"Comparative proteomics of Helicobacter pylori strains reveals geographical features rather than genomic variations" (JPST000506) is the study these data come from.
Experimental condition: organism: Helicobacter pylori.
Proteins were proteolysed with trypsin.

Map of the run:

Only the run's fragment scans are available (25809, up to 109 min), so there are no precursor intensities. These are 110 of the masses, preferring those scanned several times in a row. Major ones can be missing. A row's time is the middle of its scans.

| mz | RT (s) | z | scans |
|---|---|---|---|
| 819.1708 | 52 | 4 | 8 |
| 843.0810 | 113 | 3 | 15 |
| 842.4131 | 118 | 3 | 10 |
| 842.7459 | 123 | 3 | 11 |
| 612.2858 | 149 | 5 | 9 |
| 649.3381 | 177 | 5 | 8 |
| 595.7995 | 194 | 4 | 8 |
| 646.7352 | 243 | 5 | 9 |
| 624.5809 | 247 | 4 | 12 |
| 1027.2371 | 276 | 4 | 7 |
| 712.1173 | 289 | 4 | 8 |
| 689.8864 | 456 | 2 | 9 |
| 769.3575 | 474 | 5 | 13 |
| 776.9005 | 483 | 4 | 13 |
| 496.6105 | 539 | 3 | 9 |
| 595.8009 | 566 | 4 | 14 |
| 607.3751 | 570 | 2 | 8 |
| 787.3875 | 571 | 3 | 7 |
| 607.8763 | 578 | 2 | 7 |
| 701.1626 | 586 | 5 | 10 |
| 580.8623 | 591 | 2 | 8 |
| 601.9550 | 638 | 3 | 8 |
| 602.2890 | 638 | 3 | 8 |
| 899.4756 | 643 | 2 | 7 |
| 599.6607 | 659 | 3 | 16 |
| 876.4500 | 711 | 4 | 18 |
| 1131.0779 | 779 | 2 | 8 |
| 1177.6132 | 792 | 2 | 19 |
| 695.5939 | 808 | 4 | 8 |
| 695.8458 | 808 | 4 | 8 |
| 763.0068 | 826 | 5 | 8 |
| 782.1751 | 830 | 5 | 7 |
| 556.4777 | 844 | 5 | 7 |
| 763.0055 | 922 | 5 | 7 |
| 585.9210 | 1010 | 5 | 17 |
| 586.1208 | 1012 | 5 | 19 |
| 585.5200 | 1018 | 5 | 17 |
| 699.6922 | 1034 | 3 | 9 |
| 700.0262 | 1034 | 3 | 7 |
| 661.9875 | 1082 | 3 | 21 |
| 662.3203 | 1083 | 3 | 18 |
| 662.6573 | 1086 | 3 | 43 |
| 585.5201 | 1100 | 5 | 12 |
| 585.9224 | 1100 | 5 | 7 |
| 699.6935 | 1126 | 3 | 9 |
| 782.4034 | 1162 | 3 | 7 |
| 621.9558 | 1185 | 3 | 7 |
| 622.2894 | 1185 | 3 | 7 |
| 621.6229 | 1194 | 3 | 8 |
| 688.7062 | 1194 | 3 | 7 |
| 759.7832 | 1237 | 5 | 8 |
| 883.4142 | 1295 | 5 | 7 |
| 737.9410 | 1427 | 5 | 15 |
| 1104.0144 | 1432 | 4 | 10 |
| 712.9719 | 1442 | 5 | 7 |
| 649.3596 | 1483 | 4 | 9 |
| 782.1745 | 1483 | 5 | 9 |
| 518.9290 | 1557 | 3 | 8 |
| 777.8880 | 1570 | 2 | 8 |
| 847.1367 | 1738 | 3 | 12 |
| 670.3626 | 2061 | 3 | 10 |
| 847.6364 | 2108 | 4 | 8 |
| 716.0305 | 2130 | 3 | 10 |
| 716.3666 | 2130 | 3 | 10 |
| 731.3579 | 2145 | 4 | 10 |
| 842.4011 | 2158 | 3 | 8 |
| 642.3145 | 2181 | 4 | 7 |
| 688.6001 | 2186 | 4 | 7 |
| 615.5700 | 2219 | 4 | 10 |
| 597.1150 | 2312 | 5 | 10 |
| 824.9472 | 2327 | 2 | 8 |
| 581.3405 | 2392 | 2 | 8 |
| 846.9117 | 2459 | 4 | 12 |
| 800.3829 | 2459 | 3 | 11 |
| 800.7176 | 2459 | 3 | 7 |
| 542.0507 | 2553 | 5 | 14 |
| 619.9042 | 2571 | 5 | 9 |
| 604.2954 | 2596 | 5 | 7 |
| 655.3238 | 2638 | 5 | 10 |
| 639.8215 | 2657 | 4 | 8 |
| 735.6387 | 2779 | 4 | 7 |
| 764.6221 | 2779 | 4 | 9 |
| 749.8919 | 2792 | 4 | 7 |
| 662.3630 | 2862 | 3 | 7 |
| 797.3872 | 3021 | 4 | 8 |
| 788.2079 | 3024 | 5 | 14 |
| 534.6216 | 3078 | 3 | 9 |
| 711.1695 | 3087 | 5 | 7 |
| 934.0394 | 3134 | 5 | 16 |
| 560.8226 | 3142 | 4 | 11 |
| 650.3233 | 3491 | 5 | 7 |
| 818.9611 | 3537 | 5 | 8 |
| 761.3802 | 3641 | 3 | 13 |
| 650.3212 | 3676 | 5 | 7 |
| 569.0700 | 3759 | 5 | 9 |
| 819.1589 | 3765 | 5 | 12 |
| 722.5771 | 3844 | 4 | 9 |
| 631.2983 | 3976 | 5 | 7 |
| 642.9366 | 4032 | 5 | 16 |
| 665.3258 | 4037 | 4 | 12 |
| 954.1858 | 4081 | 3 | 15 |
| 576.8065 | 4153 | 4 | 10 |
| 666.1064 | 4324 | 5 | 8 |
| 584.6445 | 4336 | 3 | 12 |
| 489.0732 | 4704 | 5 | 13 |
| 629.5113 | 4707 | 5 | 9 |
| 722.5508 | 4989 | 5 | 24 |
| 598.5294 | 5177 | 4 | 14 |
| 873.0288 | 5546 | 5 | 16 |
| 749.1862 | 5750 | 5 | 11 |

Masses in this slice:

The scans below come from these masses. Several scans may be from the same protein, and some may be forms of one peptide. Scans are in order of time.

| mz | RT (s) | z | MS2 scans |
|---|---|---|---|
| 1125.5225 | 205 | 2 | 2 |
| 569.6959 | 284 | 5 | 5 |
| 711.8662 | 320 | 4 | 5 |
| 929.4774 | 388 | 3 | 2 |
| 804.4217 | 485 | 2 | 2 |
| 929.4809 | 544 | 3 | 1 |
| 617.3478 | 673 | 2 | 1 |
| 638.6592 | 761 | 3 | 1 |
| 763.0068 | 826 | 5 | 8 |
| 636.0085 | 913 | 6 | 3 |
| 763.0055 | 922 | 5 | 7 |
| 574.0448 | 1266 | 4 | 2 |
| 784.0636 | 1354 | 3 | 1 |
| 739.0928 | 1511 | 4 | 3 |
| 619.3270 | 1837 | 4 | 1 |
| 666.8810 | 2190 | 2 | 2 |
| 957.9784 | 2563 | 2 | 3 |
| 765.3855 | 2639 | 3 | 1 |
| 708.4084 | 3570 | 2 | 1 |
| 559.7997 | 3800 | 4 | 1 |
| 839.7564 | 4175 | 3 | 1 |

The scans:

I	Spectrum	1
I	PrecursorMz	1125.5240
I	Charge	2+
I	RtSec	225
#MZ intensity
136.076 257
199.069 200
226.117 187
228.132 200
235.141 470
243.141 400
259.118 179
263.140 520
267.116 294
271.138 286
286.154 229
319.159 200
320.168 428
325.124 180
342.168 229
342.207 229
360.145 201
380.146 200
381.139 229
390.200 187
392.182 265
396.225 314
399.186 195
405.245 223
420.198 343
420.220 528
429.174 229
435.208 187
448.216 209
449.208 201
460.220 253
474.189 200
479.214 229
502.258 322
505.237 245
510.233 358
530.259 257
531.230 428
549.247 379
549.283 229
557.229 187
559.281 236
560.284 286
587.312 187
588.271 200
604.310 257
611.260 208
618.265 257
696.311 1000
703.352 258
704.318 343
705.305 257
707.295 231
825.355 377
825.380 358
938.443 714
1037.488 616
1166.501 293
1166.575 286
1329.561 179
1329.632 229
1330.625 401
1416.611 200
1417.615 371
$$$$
Candidate: VYGLNGVMSYEVLEFETGDK (0.90)
Protein: ATP synthase subunit alpha (atpA, P55987)
Marked peaks: [(136.08, "immonium Y"), (235.14, "a2"), (263.14, "b2"), (271.14, "internal-NGV"), (319.16, "y3"), (380.15, "internal-SYE"), (390.20, "internal-LEF"), (392.18, "internal-YEV"), (448.22, "internal-YGLN"), (479.21, "internal-SYEV"), (530.26, "b5-17"), (549.25, "y5"), (604.31, "b6"), (696.31, "y6"), (825.36, "y7"), (938.44, "y8"), (1166.58, "y10"), (1329.63, "y11")]

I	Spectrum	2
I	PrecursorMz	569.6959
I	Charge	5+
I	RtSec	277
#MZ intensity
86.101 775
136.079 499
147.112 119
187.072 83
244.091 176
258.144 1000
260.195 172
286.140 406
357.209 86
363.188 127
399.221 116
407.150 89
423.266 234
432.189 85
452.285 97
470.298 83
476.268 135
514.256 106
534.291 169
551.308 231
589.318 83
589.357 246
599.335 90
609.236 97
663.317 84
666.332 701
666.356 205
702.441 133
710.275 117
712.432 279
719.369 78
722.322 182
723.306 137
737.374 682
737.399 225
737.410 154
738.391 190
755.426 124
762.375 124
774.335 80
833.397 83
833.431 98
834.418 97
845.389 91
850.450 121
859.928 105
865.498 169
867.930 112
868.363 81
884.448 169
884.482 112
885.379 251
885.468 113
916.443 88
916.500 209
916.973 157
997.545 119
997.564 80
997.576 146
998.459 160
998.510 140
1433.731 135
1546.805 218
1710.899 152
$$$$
Candidate: [Carbamidomethyl]-DILDKIELIGNENHGLYLADQYIK (0.75)
Protein: a variant or close relative of Bacterial non-heme ferritin (ftnA, P52093), if the peptide is right
Marked peaks: [(136.08, "immonium Y"), (147.11, "y1"), (258.14, "a2"), (260.20, "y2"), (286.14, "b2"), (399.22, "b3"), (423.27, "y3"), (470.30, "internal-ILDK"), (514.26, "b4"), (534.29, "y4-17"), (666.36, "y5"), (719.37, "y6-18"), (737.37, "y6"), (737.41, "b6-18"), (738.39, "b6-17"), (755.43, "b6"), (833.43, "y7-17"), (859.93, "b15^2"), (867.93, "y15^2"), (884.48, "b7"), (997.56, "b8")]

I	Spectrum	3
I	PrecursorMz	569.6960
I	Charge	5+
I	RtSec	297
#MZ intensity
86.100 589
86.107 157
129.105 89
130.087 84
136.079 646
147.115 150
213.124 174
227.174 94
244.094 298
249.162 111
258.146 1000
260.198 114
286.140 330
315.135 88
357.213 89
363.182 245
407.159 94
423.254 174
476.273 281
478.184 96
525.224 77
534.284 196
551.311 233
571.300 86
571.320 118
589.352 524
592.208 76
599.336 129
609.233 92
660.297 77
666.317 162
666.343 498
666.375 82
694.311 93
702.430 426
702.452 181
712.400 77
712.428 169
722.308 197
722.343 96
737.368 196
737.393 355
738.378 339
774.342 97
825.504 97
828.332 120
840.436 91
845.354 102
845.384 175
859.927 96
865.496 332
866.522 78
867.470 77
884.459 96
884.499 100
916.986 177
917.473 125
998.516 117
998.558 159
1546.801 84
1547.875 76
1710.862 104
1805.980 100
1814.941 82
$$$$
Candidate: [Carbamidomethyl]-DILDKIELIGNENHGLYLADQYIK (0.35)
Protein: a variant or close relative of Bacterial non-heme ferritin (ftnA, P52093), if the peptide is right
Marked peaks: [(130.09, "y1-17"), (147.12, "y1"), (258.15, "a2"), (260.20, "y2"), (286.14, "b2"), (357.21, "internal-LDK"), (423.25, "y3"), (534.28, "y4-17"), (551.31, "y4"), (666.34, "y5"), (737.39, "y6"), (859.93, "b15^2"), (884.46, "b7"), (1814.94, "b16-17")]

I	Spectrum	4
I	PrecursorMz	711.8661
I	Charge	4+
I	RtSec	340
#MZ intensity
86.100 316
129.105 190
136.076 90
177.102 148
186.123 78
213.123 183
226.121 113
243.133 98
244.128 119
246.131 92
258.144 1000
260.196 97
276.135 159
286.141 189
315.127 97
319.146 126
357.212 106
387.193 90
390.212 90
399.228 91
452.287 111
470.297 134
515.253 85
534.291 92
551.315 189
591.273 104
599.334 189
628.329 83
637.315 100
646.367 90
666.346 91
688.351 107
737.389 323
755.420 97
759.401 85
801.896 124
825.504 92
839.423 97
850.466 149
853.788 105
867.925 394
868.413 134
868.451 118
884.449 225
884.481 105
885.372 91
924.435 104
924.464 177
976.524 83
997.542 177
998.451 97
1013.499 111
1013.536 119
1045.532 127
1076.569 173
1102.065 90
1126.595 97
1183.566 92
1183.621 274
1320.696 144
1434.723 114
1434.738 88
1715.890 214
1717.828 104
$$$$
Candidate: [Carbamidomethyl]-DILDKIELIGNENHGLYLADQYIK (0.65); or D[Carbamidomethyl]ILDKIELIGNENHGLYLADQYIK (0.05)
The peaks do not settle the modification site.
Protein: a variant or close relative of Bacterial non-heme ferritin (ftnA, P52093), if the peptide is right
Marked peaks (best match): [(136.08, "immonium Y"), (243.13, "internal-IE"), (244.13, "internal-DK"), (258.14, "a2"), (260.20, "y2"), (286.14, "b2"), (315.13, "internal-ADQ"), (357.21, "internal-LDK"), (399.23, "b3"), (470.30, "internal-ILDK"), (534.29, "y4-17"), (551.32, "y4"), (666.35, "y5"), (737.39, "y6"), (755.42, "b6"), (839.42, "y14^2"), (850.47, "y7"), (853.79, "y22^3"), (867.93, "y15^2"), (884.48, "b7"), (924.46, "y16^2"), (997.54, "b8"), (1013.54, "y8"), (1045.53, "y18^2"), (1102.07, "y19^2"), (1126.60, "y9"), (1183.62, "y10"), (1320.70, "y11"), (1434.74, "y12"), (1717.83, "y15-17")]

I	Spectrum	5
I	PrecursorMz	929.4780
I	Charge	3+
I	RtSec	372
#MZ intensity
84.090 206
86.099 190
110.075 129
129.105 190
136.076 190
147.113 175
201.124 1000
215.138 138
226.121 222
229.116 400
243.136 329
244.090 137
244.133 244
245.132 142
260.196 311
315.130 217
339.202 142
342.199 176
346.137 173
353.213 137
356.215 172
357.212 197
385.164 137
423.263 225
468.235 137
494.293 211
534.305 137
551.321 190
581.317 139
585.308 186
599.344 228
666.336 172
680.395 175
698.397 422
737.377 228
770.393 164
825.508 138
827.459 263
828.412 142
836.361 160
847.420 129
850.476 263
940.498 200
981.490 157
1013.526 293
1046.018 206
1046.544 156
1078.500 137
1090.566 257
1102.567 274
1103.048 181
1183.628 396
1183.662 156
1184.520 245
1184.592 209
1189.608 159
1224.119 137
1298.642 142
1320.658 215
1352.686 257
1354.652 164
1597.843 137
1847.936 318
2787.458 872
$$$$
Candidate: not identified

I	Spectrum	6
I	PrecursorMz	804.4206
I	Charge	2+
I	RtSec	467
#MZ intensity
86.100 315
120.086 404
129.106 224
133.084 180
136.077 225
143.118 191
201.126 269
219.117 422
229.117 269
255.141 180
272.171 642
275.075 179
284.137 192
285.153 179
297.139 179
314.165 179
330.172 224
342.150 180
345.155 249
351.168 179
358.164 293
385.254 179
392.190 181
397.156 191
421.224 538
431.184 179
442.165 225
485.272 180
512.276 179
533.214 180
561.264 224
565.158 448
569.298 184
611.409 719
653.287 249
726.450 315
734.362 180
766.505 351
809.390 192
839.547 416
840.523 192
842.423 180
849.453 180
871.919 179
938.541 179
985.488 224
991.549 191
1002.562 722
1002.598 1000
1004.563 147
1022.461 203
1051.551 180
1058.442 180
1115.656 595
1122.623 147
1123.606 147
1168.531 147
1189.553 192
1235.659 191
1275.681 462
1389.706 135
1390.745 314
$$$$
Candidate: FANC[Carbamidomethyl]LYLDLILPR (0.90)
Protein: protein adenylyltransferase (C2R92_04810, A0A0B2DYL8)
Marked peaks: [(136.08, "immonium Y"), (255.14, "y2-17"), (272.17, "y2"), (385.25, "y3"), (726.45, "y6"), (1002.60, "y8")]

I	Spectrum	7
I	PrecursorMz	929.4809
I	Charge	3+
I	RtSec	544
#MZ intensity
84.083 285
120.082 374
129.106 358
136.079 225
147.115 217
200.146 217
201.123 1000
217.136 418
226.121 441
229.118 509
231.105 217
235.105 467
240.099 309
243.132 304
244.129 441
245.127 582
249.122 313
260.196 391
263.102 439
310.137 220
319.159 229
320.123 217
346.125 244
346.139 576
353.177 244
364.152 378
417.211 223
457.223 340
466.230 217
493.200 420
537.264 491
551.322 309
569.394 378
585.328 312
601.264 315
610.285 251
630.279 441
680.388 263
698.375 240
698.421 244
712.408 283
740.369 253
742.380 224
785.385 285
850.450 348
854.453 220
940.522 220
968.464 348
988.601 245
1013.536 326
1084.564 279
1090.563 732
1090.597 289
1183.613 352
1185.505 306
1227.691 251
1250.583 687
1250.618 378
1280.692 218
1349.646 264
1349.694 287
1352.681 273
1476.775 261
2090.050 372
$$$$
Candidate: no reliable match

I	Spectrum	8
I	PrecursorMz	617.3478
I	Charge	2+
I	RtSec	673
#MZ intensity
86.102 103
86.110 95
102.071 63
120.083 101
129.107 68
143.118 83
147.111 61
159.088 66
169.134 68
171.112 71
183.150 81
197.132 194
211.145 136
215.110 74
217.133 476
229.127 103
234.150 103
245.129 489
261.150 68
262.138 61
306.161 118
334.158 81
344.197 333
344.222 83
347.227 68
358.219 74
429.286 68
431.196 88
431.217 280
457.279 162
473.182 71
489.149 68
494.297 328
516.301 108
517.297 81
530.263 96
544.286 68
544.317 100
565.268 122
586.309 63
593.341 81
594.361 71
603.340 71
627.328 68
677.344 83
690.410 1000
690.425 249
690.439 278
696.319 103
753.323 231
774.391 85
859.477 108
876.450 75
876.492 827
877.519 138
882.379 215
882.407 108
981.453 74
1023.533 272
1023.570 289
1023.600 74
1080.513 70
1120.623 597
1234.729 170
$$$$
Candidate: IPFWPVFLSK (0.99)
Protein: Cytochrome bc complex cytochrome b subunit (RGC53_03880, A0AAW8XF19)
Marked peaks: [(120.08, "immonium F"), (147.11, "y1"), (183.15, "a2"), (211.15, "b2"), (344.20, "internal-PVF"), (347.23, "y3"), (358.22, "b3"), (457.28, "internal-PVFL"), (494.30, "y4"), (516.30, "a4"), (544.29, "b4"), (544.32, "internal-PVFLS"), (627.33, "internal-PFWPV"), (690.43, "y6"), (859.48, "y7-17"), (876.49, "y7"), (1023.57, "y8"), (1120.62, "y9")]

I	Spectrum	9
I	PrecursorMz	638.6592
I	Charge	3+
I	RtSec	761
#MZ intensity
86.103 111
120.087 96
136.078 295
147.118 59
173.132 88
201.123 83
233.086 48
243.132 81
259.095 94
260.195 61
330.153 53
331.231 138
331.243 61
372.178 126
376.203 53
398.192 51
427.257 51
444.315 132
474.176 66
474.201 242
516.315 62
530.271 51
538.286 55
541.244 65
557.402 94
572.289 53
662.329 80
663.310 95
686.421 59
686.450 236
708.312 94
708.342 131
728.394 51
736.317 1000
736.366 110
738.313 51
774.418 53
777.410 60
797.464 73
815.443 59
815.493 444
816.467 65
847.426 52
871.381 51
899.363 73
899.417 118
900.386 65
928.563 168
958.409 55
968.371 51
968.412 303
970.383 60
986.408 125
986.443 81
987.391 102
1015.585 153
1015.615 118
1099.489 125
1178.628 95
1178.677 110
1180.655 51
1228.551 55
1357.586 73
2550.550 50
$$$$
Candidate: DRSDYVYSIEELIALK (0.99)
Protein: DUF2156 domain-containing protein (EGM89_03175, A0AB74KM29)
Marked peaks: [(136.08, "immonium Y"), (201.12, "internal-SI"), (243.13, "internal-IE"), (260.20, "y2"), (331.23, "y3"), (372.18, "internal-IEE"), (427.26, "internal-ELIA"), (444.32, "y4"), (474.20, "b4"), (541.24, "b9-18^2"), (557.40, "y5"), (686.45, "y6"), (736.32, "b6"), (797.46, "y7-18"), (815.49, "y7"), (928.56, "y8"), (968.41, "b8-18"), (986.41, "b8"), (1015.62, "y9"), (1099.49, "b9"), (1178.68, "y10"), (1228.55, "b10"), (1357.59, "b11")]

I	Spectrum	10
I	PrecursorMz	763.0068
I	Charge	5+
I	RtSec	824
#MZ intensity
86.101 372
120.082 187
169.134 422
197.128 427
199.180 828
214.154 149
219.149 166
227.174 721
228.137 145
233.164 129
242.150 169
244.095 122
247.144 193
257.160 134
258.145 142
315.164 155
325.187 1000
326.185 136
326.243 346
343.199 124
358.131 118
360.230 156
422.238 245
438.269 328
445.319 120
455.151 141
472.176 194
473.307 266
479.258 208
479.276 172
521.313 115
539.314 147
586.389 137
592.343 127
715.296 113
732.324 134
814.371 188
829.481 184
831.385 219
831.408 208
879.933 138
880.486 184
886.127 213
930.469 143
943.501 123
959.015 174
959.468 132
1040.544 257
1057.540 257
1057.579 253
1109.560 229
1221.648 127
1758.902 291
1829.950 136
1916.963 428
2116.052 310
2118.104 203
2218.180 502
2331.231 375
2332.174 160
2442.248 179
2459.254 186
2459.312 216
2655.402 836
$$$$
Candidate: not identified

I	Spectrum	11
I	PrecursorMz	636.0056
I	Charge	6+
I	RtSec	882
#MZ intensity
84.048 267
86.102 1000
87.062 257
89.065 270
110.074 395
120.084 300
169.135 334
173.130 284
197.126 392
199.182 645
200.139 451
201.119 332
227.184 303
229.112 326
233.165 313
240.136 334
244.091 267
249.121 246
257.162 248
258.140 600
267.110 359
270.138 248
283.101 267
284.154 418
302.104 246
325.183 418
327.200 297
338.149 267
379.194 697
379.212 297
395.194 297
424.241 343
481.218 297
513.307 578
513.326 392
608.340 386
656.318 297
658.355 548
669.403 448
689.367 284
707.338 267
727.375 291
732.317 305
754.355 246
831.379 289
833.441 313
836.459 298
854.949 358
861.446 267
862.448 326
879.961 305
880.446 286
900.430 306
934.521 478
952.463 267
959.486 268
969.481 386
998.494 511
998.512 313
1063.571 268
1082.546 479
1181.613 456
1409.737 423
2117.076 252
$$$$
Candidate: LIVFLNENNVPVQLTSISAPEH[Carbamidomethyl]KFEGLTQIFQK (0.25); or LIVFLNENNVPVQLTSISAPEHK[Carbamidomethyl]FEGLTQIFQK (0.10); or LIVFLNENNVPVQLTSISAPE[Carbamidomethyl]HKFEGLTQIFQK (0.05)
The peaks do not settle the modification site.
Protein: Bacterial non-heme ferritin (ftnA, P52093), if the peptide is right
Marked peaks (best match): [(110.07, "immonium H"), (120.08, "immonium F"), (199.18, "a2"), (257.16, "y2-18"), (879.96, "y14^2"), (934.52, "y8"), (1063.57, "y9"), (2117.08, "y18")]

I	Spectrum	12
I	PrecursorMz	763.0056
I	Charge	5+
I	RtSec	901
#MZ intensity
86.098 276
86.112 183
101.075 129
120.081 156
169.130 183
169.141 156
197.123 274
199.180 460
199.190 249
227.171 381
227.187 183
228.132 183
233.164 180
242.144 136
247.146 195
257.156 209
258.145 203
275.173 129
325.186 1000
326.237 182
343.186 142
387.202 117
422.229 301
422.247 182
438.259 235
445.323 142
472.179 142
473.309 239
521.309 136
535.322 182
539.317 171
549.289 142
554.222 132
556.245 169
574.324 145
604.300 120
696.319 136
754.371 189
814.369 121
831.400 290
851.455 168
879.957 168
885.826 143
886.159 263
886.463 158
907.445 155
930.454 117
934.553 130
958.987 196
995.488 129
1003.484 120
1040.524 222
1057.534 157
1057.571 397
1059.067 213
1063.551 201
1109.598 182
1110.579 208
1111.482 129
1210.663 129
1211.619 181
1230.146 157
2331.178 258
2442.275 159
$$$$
Candidate: LIVFLNENNVPVQLTSISAPEH[Carbamidomethyl]KFEGLTQIFQK (0.20); or LIVFLNENNVPVQLTSISAPEHK[Carbamidomethyl]FEGLTQIFQK (0.10)
The peaks do not settle the modification site.
Protein: Bacterial non-heme ferritin (ftnA, P52093), if the peptide is right
Marked peaks (best match): [(86.10, "immonium L/I"), (120.08, "immonium F"), (199.18, "a2"), (227.17, "b2"), (258.15, "y2-17"), (275.17, "y2"), (325.19, "internal-PVQ"), (326.24, "b3"), (422.25, "y3"), (472.18, "internal-NENN"), (473.31, "b4"), (535.32, "y4"), (539.32, "internal-PVQLT"), (879.96, "y14^2"), (885.83, "y23^3"), (886.16, "y23^3 M+1"), (934.55, "y8"), (958.99, "y16^2"), (1040.52, "b9-17"), (1057.57, "b9"), (1059.07, "y18^2"), (1109.60, "y19^2"), (1210.66, "y10"), (1230.15, "y21^2"), (2442.28, "y21-17")]

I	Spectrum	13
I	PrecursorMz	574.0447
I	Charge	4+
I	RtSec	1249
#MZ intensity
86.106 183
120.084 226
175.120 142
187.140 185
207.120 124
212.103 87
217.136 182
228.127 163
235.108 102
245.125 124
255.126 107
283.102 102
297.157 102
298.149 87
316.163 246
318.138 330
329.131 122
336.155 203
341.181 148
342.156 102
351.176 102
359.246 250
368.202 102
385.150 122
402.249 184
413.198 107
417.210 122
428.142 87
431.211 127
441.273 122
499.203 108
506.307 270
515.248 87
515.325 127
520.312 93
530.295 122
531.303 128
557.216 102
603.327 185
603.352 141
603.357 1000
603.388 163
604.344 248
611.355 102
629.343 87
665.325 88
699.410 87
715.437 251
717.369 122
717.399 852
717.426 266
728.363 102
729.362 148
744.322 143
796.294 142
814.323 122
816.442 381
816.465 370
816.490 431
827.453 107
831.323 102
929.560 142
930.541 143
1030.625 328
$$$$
Candidate: LNSAEDNSVVSFTLVNPFALR (0.99)
Protein: a variant or close relative of Flagellar assembly factor FliW (fliW_1, A0A7G1HQK0)
Marked peaks: [(175.12, "y1"), (297.16, "b3-18"), (336.16, "internal-SFT"), (359.25, "y3"), (506.31, "y4"), (515.25, "b5"), (603.36, "y5"), (717.40, "y6"), (744.32, "b7"), (814.32, "b8-17"), (816.47, "y7"), (929.56, "y8"), (1030.63, "y9")]

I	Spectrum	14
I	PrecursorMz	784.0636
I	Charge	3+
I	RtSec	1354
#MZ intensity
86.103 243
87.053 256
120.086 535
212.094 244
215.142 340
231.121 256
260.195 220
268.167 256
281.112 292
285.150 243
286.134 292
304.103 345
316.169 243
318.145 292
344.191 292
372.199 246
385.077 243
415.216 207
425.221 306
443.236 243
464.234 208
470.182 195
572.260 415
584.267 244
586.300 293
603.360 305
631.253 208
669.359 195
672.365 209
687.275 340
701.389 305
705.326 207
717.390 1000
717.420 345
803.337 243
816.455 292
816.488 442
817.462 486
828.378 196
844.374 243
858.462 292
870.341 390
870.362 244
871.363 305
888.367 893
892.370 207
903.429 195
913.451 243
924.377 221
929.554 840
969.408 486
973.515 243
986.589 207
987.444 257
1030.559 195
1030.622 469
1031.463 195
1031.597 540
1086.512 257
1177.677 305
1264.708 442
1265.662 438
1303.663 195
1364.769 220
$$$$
Candidate: [Carbamidomethyl]-LNSAEDNSVVSFTLVNPFALR (0.35)
Protein: a variant or close relative of Flagellar assembly factor FliW (fliW_1, A0A7G1HQK0), if the peptide is right
Marked peaks: [(316.17, "internal-PFA"), (344.19, "a3"), (425.22, "b4-18"), (572.26, "b5"), (603.36, "y5"), (816.49, "y7"), (870.36, "b8-18"), (888.37, "b8"), (929.55, "y8"), (969.41, "b9-18"), (987.44, "b9"), (1030.62, "y9"), (1086.51, "b10"), (1177.68, "y10"), (1264.71, "y11")]

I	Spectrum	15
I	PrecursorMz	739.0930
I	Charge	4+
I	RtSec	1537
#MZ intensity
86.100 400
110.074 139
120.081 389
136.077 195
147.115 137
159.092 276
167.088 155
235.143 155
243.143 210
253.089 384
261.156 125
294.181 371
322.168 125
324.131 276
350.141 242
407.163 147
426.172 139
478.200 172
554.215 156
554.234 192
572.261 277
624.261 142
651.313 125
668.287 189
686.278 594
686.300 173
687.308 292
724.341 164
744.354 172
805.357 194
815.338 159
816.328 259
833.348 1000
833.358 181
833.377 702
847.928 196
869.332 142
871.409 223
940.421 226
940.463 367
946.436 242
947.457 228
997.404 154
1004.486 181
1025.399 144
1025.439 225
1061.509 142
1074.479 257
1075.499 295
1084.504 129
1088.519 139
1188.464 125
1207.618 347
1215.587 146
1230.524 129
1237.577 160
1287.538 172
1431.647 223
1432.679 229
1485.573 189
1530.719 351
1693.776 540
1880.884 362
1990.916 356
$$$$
Candidate: DHATFNFLQWYVSEQH[Carbamidomethyl]EEEVLFK (0.40); or DHATFNFLQWYVSEQHE[Carbamidomethyl]EEVLFK (0.10); or DHATFNFLQWYVSEQHEE[Carbamidomethyl]EVLFK (0.10); or DHATFNFLQWYVSEQHEEE[Carbamidomethyl]VLFK (0.10)
The peaks do not settle the modification site.
Protein: Bacterial non-heme ferritin (ftnA, P52093), if the peptide is right
Marked peaks (best match): [(120.08, "immonium F"), (136.08, "immonium Y"), (147.12, "y1"), (159.09, "immonium W"), (253.09, "b2"), (294.18, "y2"), (324.13, "b3"), (407.16, "b4-18"), (554.23, "b5-18"), (668.29, "b6-18"), (686.30, "b6"), (805.36, "a7"), (815.34, "b7-18"), (816.33, "b7-17"), (833.36, "b7"), (940.46, "y14^2"), (946.44, "b8"), (1004.49, "y15^2"), (1074.48, "b9"), (1215.59, "y9"), (1431.65, "y11"), (1530.72, "y12"), (1693.78, "y13"), (1990.92, "y15-17")]

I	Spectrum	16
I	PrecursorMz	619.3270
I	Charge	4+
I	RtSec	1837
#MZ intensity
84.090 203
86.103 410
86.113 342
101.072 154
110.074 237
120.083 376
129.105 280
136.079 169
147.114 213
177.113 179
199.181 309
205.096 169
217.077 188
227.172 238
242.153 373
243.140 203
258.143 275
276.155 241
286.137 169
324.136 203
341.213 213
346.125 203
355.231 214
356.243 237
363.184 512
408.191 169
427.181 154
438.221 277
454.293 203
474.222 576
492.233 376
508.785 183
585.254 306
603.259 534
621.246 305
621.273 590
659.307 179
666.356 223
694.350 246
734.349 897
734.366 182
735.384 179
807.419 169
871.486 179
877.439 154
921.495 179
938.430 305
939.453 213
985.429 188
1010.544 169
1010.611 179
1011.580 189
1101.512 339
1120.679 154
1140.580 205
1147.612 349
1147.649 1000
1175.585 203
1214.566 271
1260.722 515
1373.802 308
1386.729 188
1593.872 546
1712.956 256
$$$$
Candidate: ILQVIKEDAHLLYGFLEESEK (0.99)
Protein: Holliday junction branch migration complex subunit RuvA (ruvA, Q9ZKW9)
Marked peaks: [(110.07, "immonium H"), (120.08, "immonium F"), (147.11, "y1"), (199.18, "a2"), (205.10, "internal-GF"), (227.17, "b2"), (258.14, "y2-18"), (276.16, "y2"), (346.13, "internal-EES"), (355.23, "b3"), (363.18, "y3"), (454.29, "b4"), (474.22, "y4-18"), (492.23, "y4"), (603.26, "y5-18"), (621.27, "y5"), (734.35, "y6"), (938.43, "y8"), (1101.51, "y9"), (1147.65, "b10"), (1214.57, "y10"), (1260.72, "b11"), (1373.80, "b12"), (1593.87, "b14")]

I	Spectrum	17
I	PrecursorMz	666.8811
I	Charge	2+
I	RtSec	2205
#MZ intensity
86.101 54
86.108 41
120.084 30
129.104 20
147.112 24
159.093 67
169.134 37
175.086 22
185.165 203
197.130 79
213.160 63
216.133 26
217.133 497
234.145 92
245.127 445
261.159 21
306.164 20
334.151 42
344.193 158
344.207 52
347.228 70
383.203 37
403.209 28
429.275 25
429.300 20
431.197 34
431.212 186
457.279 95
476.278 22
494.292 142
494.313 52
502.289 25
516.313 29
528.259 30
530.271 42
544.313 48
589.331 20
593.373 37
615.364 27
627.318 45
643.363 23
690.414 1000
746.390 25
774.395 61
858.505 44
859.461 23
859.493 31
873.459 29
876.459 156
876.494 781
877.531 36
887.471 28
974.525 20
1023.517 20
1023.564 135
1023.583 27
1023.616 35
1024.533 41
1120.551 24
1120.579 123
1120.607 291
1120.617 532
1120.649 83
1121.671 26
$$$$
Against scan 8, this peptide measures about 99.07 Da heavier. Shared peaks include scan 8's y1, y3, y4, y6, y7, y8 and y9. Shifted by that mass: scan 8's b3 to 457.28 (b4 here), b4 to 643.36 (b5 here).
Candidate: VIPFWPVFLSK (0.99)
Protein: Cytochrome bc complex cytochrome b subunit (RGC53_03880, A0AAW8XF19)
Marked peaks: [(147.11, "y1"), (159.09, "immonium W"), (169.13, "internal-PV-28"), (185.17, "a2"), (197.13, "internal-PV"), (213.16, "b2"), (216.13, "y2-18"), (217.13, "internal-PF-28"), (234.15, "y2"), (245.13, "internal-PF"), (261.16, "internal-FL"), (347.23, "y3"), (457.28, "b4"), (476.28, "y4-18"), (494.29, "y4"), (528.26, "internal-PFWP"), (530.27, "internal-FWPV"), (544.31, "internal-PVFLS"), (593.37, "y5"), (615.36, "a5"), (643.36, "b5"), (690.41, "y6"), (774.40, "internal-PFWPVF"), (859.46, "y7-17"), (876.49, "y7"), (1023.56, "y8"), (1120.62, "y9")]

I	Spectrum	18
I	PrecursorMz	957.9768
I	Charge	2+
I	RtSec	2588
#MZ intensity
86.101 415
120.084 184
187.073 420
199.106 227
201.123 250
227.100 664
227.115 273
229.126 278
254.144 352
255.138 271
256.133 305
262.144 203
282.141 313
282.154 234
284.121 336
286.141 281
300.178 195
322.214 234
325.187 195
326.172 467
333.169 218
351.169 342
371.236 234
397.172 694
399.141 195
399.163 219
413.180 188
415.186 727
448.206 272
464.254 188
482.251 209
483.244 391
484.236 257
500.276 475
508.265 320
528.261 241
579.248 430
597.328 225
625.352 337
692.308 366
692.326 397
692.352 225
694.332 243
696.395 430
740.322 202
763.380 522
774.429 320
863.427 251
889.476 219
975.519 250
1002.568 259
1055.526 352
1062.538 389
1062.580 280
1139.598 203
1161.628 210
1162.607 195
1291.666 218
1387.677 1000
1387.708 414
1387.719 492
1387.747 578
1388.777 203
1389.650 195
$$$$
Candidate: EGLDLPEVSLVAIMDADK (0.99)
Protein: UvrABC system protein B (uvrB, P94846)
Marked peaks: [(187.07, "b2"), (262.14, "y2"), (282.14, "b3-18"), (286.14, "internal-GLD"), (326.17, "internal-DLP"), (397.17, "b4-18"), (415.19, "b4"), (448.21, "y4"), (500.28, "a5"), (528.26, "b5"), (579.25, "y5"), (692.33, "y6"), (763.38, "y7"), (975.52, "y9"), (1062.54, "y10"), (1161.63, "y11"), (1387.72, "y13")]

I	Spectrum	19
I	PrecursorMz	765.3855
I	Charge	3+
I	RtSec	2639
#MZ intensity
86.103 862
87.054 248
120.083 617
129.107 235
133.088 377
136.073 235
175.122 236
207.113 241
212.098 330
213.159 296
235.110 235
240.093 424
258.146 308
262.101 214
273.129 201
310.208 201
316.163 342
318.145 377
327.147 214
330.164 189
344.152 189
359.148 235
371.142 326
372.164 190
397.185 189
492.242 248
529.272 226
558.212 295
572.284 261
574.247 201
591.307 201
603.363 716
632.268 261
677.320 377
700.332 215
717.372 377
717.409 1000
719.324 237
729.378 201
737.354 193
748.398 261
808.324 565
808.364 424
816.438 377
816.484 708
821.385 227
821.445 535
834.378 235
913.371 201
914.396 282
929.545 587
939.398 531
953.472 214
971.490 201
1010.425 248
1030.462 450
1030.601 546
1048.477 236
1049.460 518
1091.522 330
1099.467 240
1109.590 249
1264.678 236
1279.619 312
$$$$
Candidate: LNSAEDDSVVSFTLVNPFALR (0.90)
Protein: Flagellar assembly factor FliW (fliW_1, A0A7G1HQK0)
Marked peaks: [(87.05, "immonium N"), (120.08, "immonium F"), (175.12, "y1"), (603.36, "y5"), (717.41, "y6"), (816.48, "y7"), (929.55, "y8"), (1030.46, "b10"), (1030.60, "y9")]

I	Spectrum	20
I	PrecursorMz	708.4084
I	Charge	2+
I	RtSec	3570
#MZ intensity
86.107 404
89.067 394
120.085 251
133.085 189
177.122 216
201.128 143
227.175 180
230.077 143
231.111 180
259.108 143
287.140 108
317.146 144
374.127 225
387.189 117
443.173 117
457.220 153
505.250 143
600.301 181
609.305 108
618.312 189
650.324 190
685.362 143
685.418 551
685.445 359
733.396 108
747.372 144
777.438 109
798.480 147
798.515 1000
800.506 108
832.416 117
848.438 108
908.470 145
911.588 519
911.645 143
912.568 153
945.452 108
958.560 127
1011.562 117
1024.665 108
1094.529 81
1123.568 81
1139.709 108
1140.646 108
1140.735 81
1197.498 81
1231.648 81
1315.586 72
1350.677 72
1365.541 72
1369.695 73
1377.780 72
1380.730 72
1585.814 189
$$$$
Candidate: EFDILIGINLLR (0.90)
Protein: UvrABC system protein B (uvrB, P94846)
Marked peaks: [(259.11, "b2-18"), (374.13, "b3-18"), (600.30, "b5-18"), (618.31, "b5"), (685.45, "y6"), (798.52, "y7"), (911.59, "y8"), (1024.67, "y9"), (1139.71, "y10")]

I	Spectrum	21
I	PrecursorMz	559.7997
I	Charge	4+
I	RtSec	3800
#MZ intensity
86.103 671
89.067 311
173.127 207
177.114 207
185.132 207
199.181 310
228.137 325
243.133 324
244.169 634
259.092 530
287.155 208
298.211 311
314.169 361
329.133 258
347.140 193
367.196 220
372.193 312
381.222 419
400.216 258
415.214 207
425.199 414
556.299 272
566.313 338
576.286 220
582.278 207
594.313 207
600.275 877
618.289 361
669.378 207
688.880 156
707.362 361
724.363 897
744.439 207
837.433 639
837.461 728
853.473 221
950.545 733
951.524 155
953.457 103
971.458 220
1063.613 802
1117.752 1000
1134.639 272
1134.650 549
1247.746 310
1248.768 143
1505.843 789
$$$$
Candidate: MGSALASLEEIALILNQTHPK (0.99)
Protein: Bifunctional protein HldE (rfaE1, A0ABD7CCD4)
Marked peaks: [(243.13, "internal-LE"), (244.17, "y2"), (259.09, "internal-EE"), (298.21, "internal-IAL"), (314.17, "internal-EIA"), (329.13, "b4-18"), (347.14, "b4"), (381.22, "y3"), (600.28, "b7-18"), (618.29, "b7"), (724.36, "y6"), (837.46, "y7"), (853.47, "y15^2"), (950.55, "y8"), (971.46, "b10-18"), (1063.61, "y9"), (1134.65, "y10"), (1247.75, "y11"), (1505.84, "y13")]

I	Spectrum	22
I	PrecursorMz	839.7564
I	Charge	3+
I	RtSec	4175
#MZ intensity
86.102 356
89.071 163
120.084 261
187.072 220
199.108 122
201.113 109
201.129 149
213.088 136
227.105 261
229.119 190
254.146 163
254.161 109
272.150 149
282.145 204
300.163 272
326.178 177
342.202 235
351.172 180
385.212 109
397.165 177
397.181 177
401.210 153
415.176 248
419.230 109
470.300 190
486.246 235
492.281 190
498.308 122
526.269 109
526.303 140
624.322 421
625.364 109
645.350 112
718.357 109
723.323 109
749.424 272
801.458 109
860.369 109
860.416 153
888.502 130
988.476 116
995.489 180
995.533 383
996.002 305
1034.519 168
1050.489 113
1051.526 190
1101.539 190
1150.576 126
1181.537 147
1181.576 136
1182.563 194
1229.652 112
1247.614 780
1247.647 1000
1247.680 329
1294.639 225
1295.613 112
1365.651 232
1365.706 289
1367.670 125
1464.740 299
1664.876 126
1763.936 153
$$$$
Against scan 18, the neutral mass is about 602.31 Da heavier. The peaks in common include that scan's b2 and b4. Shifted by that mass: that scan's y5 to 1181.58 (y10 here), y6 to 1294.64 (y11 here), y7 to 1365.71 (y12 here), y10 to 1664.88 (y15 here), y11 to 1763.94 (y16 here).
Candidate: EGLDLPEVSLVAIMDADKEGFLR (0.90)
Protein: UvrABC system protein B (uvrB, P94846)
Marked peaks: [(187.07, "b2"), (282.15, "b3-18"), (342.20, "internal-LDL"), (397.17, "b4-18"), (415.18, "b4"), (749.42, "y6"), (995.53, "y18^2"), (1181.58, "y10"), (1294.64, "y11"), (1365.71, "y12"), (1464.74, "y13"), (1664.88, "y15"), (1763.94, "y16")]

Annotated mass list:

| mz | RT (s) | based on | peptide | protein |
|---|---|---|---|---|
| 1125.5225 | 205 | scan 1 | VYGLNGVMSYEVLEFETGDK | atpA |
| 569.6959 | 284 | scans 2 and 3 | [Carbamidomethyl]-DILDKIELIGNENHGLYLADQYIK (uncertain) | a variant or close relative of ftnA, if the peptide is right |
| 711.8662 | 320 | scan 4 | [Carbamidomethyl]-DILDKIELIGNENHGLYLADQYIK (uncertain) | a variant or close relative of ftnA, if the peptide is right |
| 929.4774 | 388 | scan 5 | unlabelled | - |
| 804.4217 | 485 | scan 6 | FANC[Carbamidomethyl]LYLDLILPR | protein adenylyltransferase (A0A0B2DYL8) |
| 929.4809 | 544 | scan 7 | unlabelled | - |
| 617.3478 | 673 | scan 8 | IPFWPVFLSK | Cytochrome bc complex cytochrome b subunit (A0AAW8XF19) |
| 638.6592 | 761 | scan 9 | DRSDYVYSIEELIALK | DUF2156 domain-containing protein (A0AB74KM29) |
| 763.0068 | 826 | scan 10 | unlabelled | - |
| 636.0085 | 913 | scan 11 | LIVFLNENNVPVQLTSISAPEH[Carbamidomethyl]KFEGLTQIFQK (only a guess) | ftnA, if the peptide is right |
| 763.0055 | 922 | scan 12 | LIVFLNENNVPVQLTSISAPEH[Carbamidomethyl]KFEGLTQIFQK (only a guess) | ftnA, if the peptide is right |
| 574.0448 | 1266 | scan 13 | LNSAEDNSVVSFTLVNPFALR | a variant or close relative of Flagellar assembly factor FliW (A0A7G1HQK0) |
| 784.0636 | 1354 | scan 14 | [Carbamidomethyl]-LNSAEDNSVVSFTLVNPFALR (only a guess) | a variant or close relative of Flagellar assembly factor FliW (A0A7G1HQK0), if the peptide is right |
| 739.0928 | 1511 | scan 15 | DHATFNFLQWYVSEQH[Carbamidomethyl]EEEVLFK (only a guess) | ftnA, if the peptide is right |
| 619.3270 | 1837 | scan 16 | ILQVIKEDAHLLYGFLEESEK | ruvA |
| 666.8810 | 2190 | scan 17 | VIPFWPVFLSK | Cytochrome bc complex cytochrome b subunit (A0AAW8XF19) |
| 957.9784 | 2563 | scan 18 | EGLDLPEVSLVAIMDADK | uvrB |
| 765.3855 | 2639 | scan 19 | LNSAEDDSVVSFTLVNPFALR | Flagellar assembly factor FliW (A0A7G1HQK0) |
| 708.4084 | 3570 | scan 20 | EFDILIGINLLR | uvrB |
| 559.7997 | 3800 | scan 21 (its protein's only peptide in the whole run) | MGSALASLEEIALILNQTHPK | rfaE1 (rests on one peptide) |
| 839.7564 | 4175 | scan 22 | EGLDLPEVSLVAIMDADKEGFLR | uvrB |

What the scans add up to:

- Scans 8 and 17: 2 peptides of Cytochrome bc complex cytochrome b subunit (RGC53_03880, A0AAW8XF19). These scans cover residues 246-256 of its 412 residues.
- Scans 13 and 19: 2 peptides of Flagellar assembly factor FliW (fliW_1, A0A7G1HQK0) or of its close relatives. Scan 14 may belong here too.
- Scans 18, 20 and 22: 3 peptides of UvrABC system protein B (uvrB, P94846). These scans cover residues 498-532 of its 658 residues.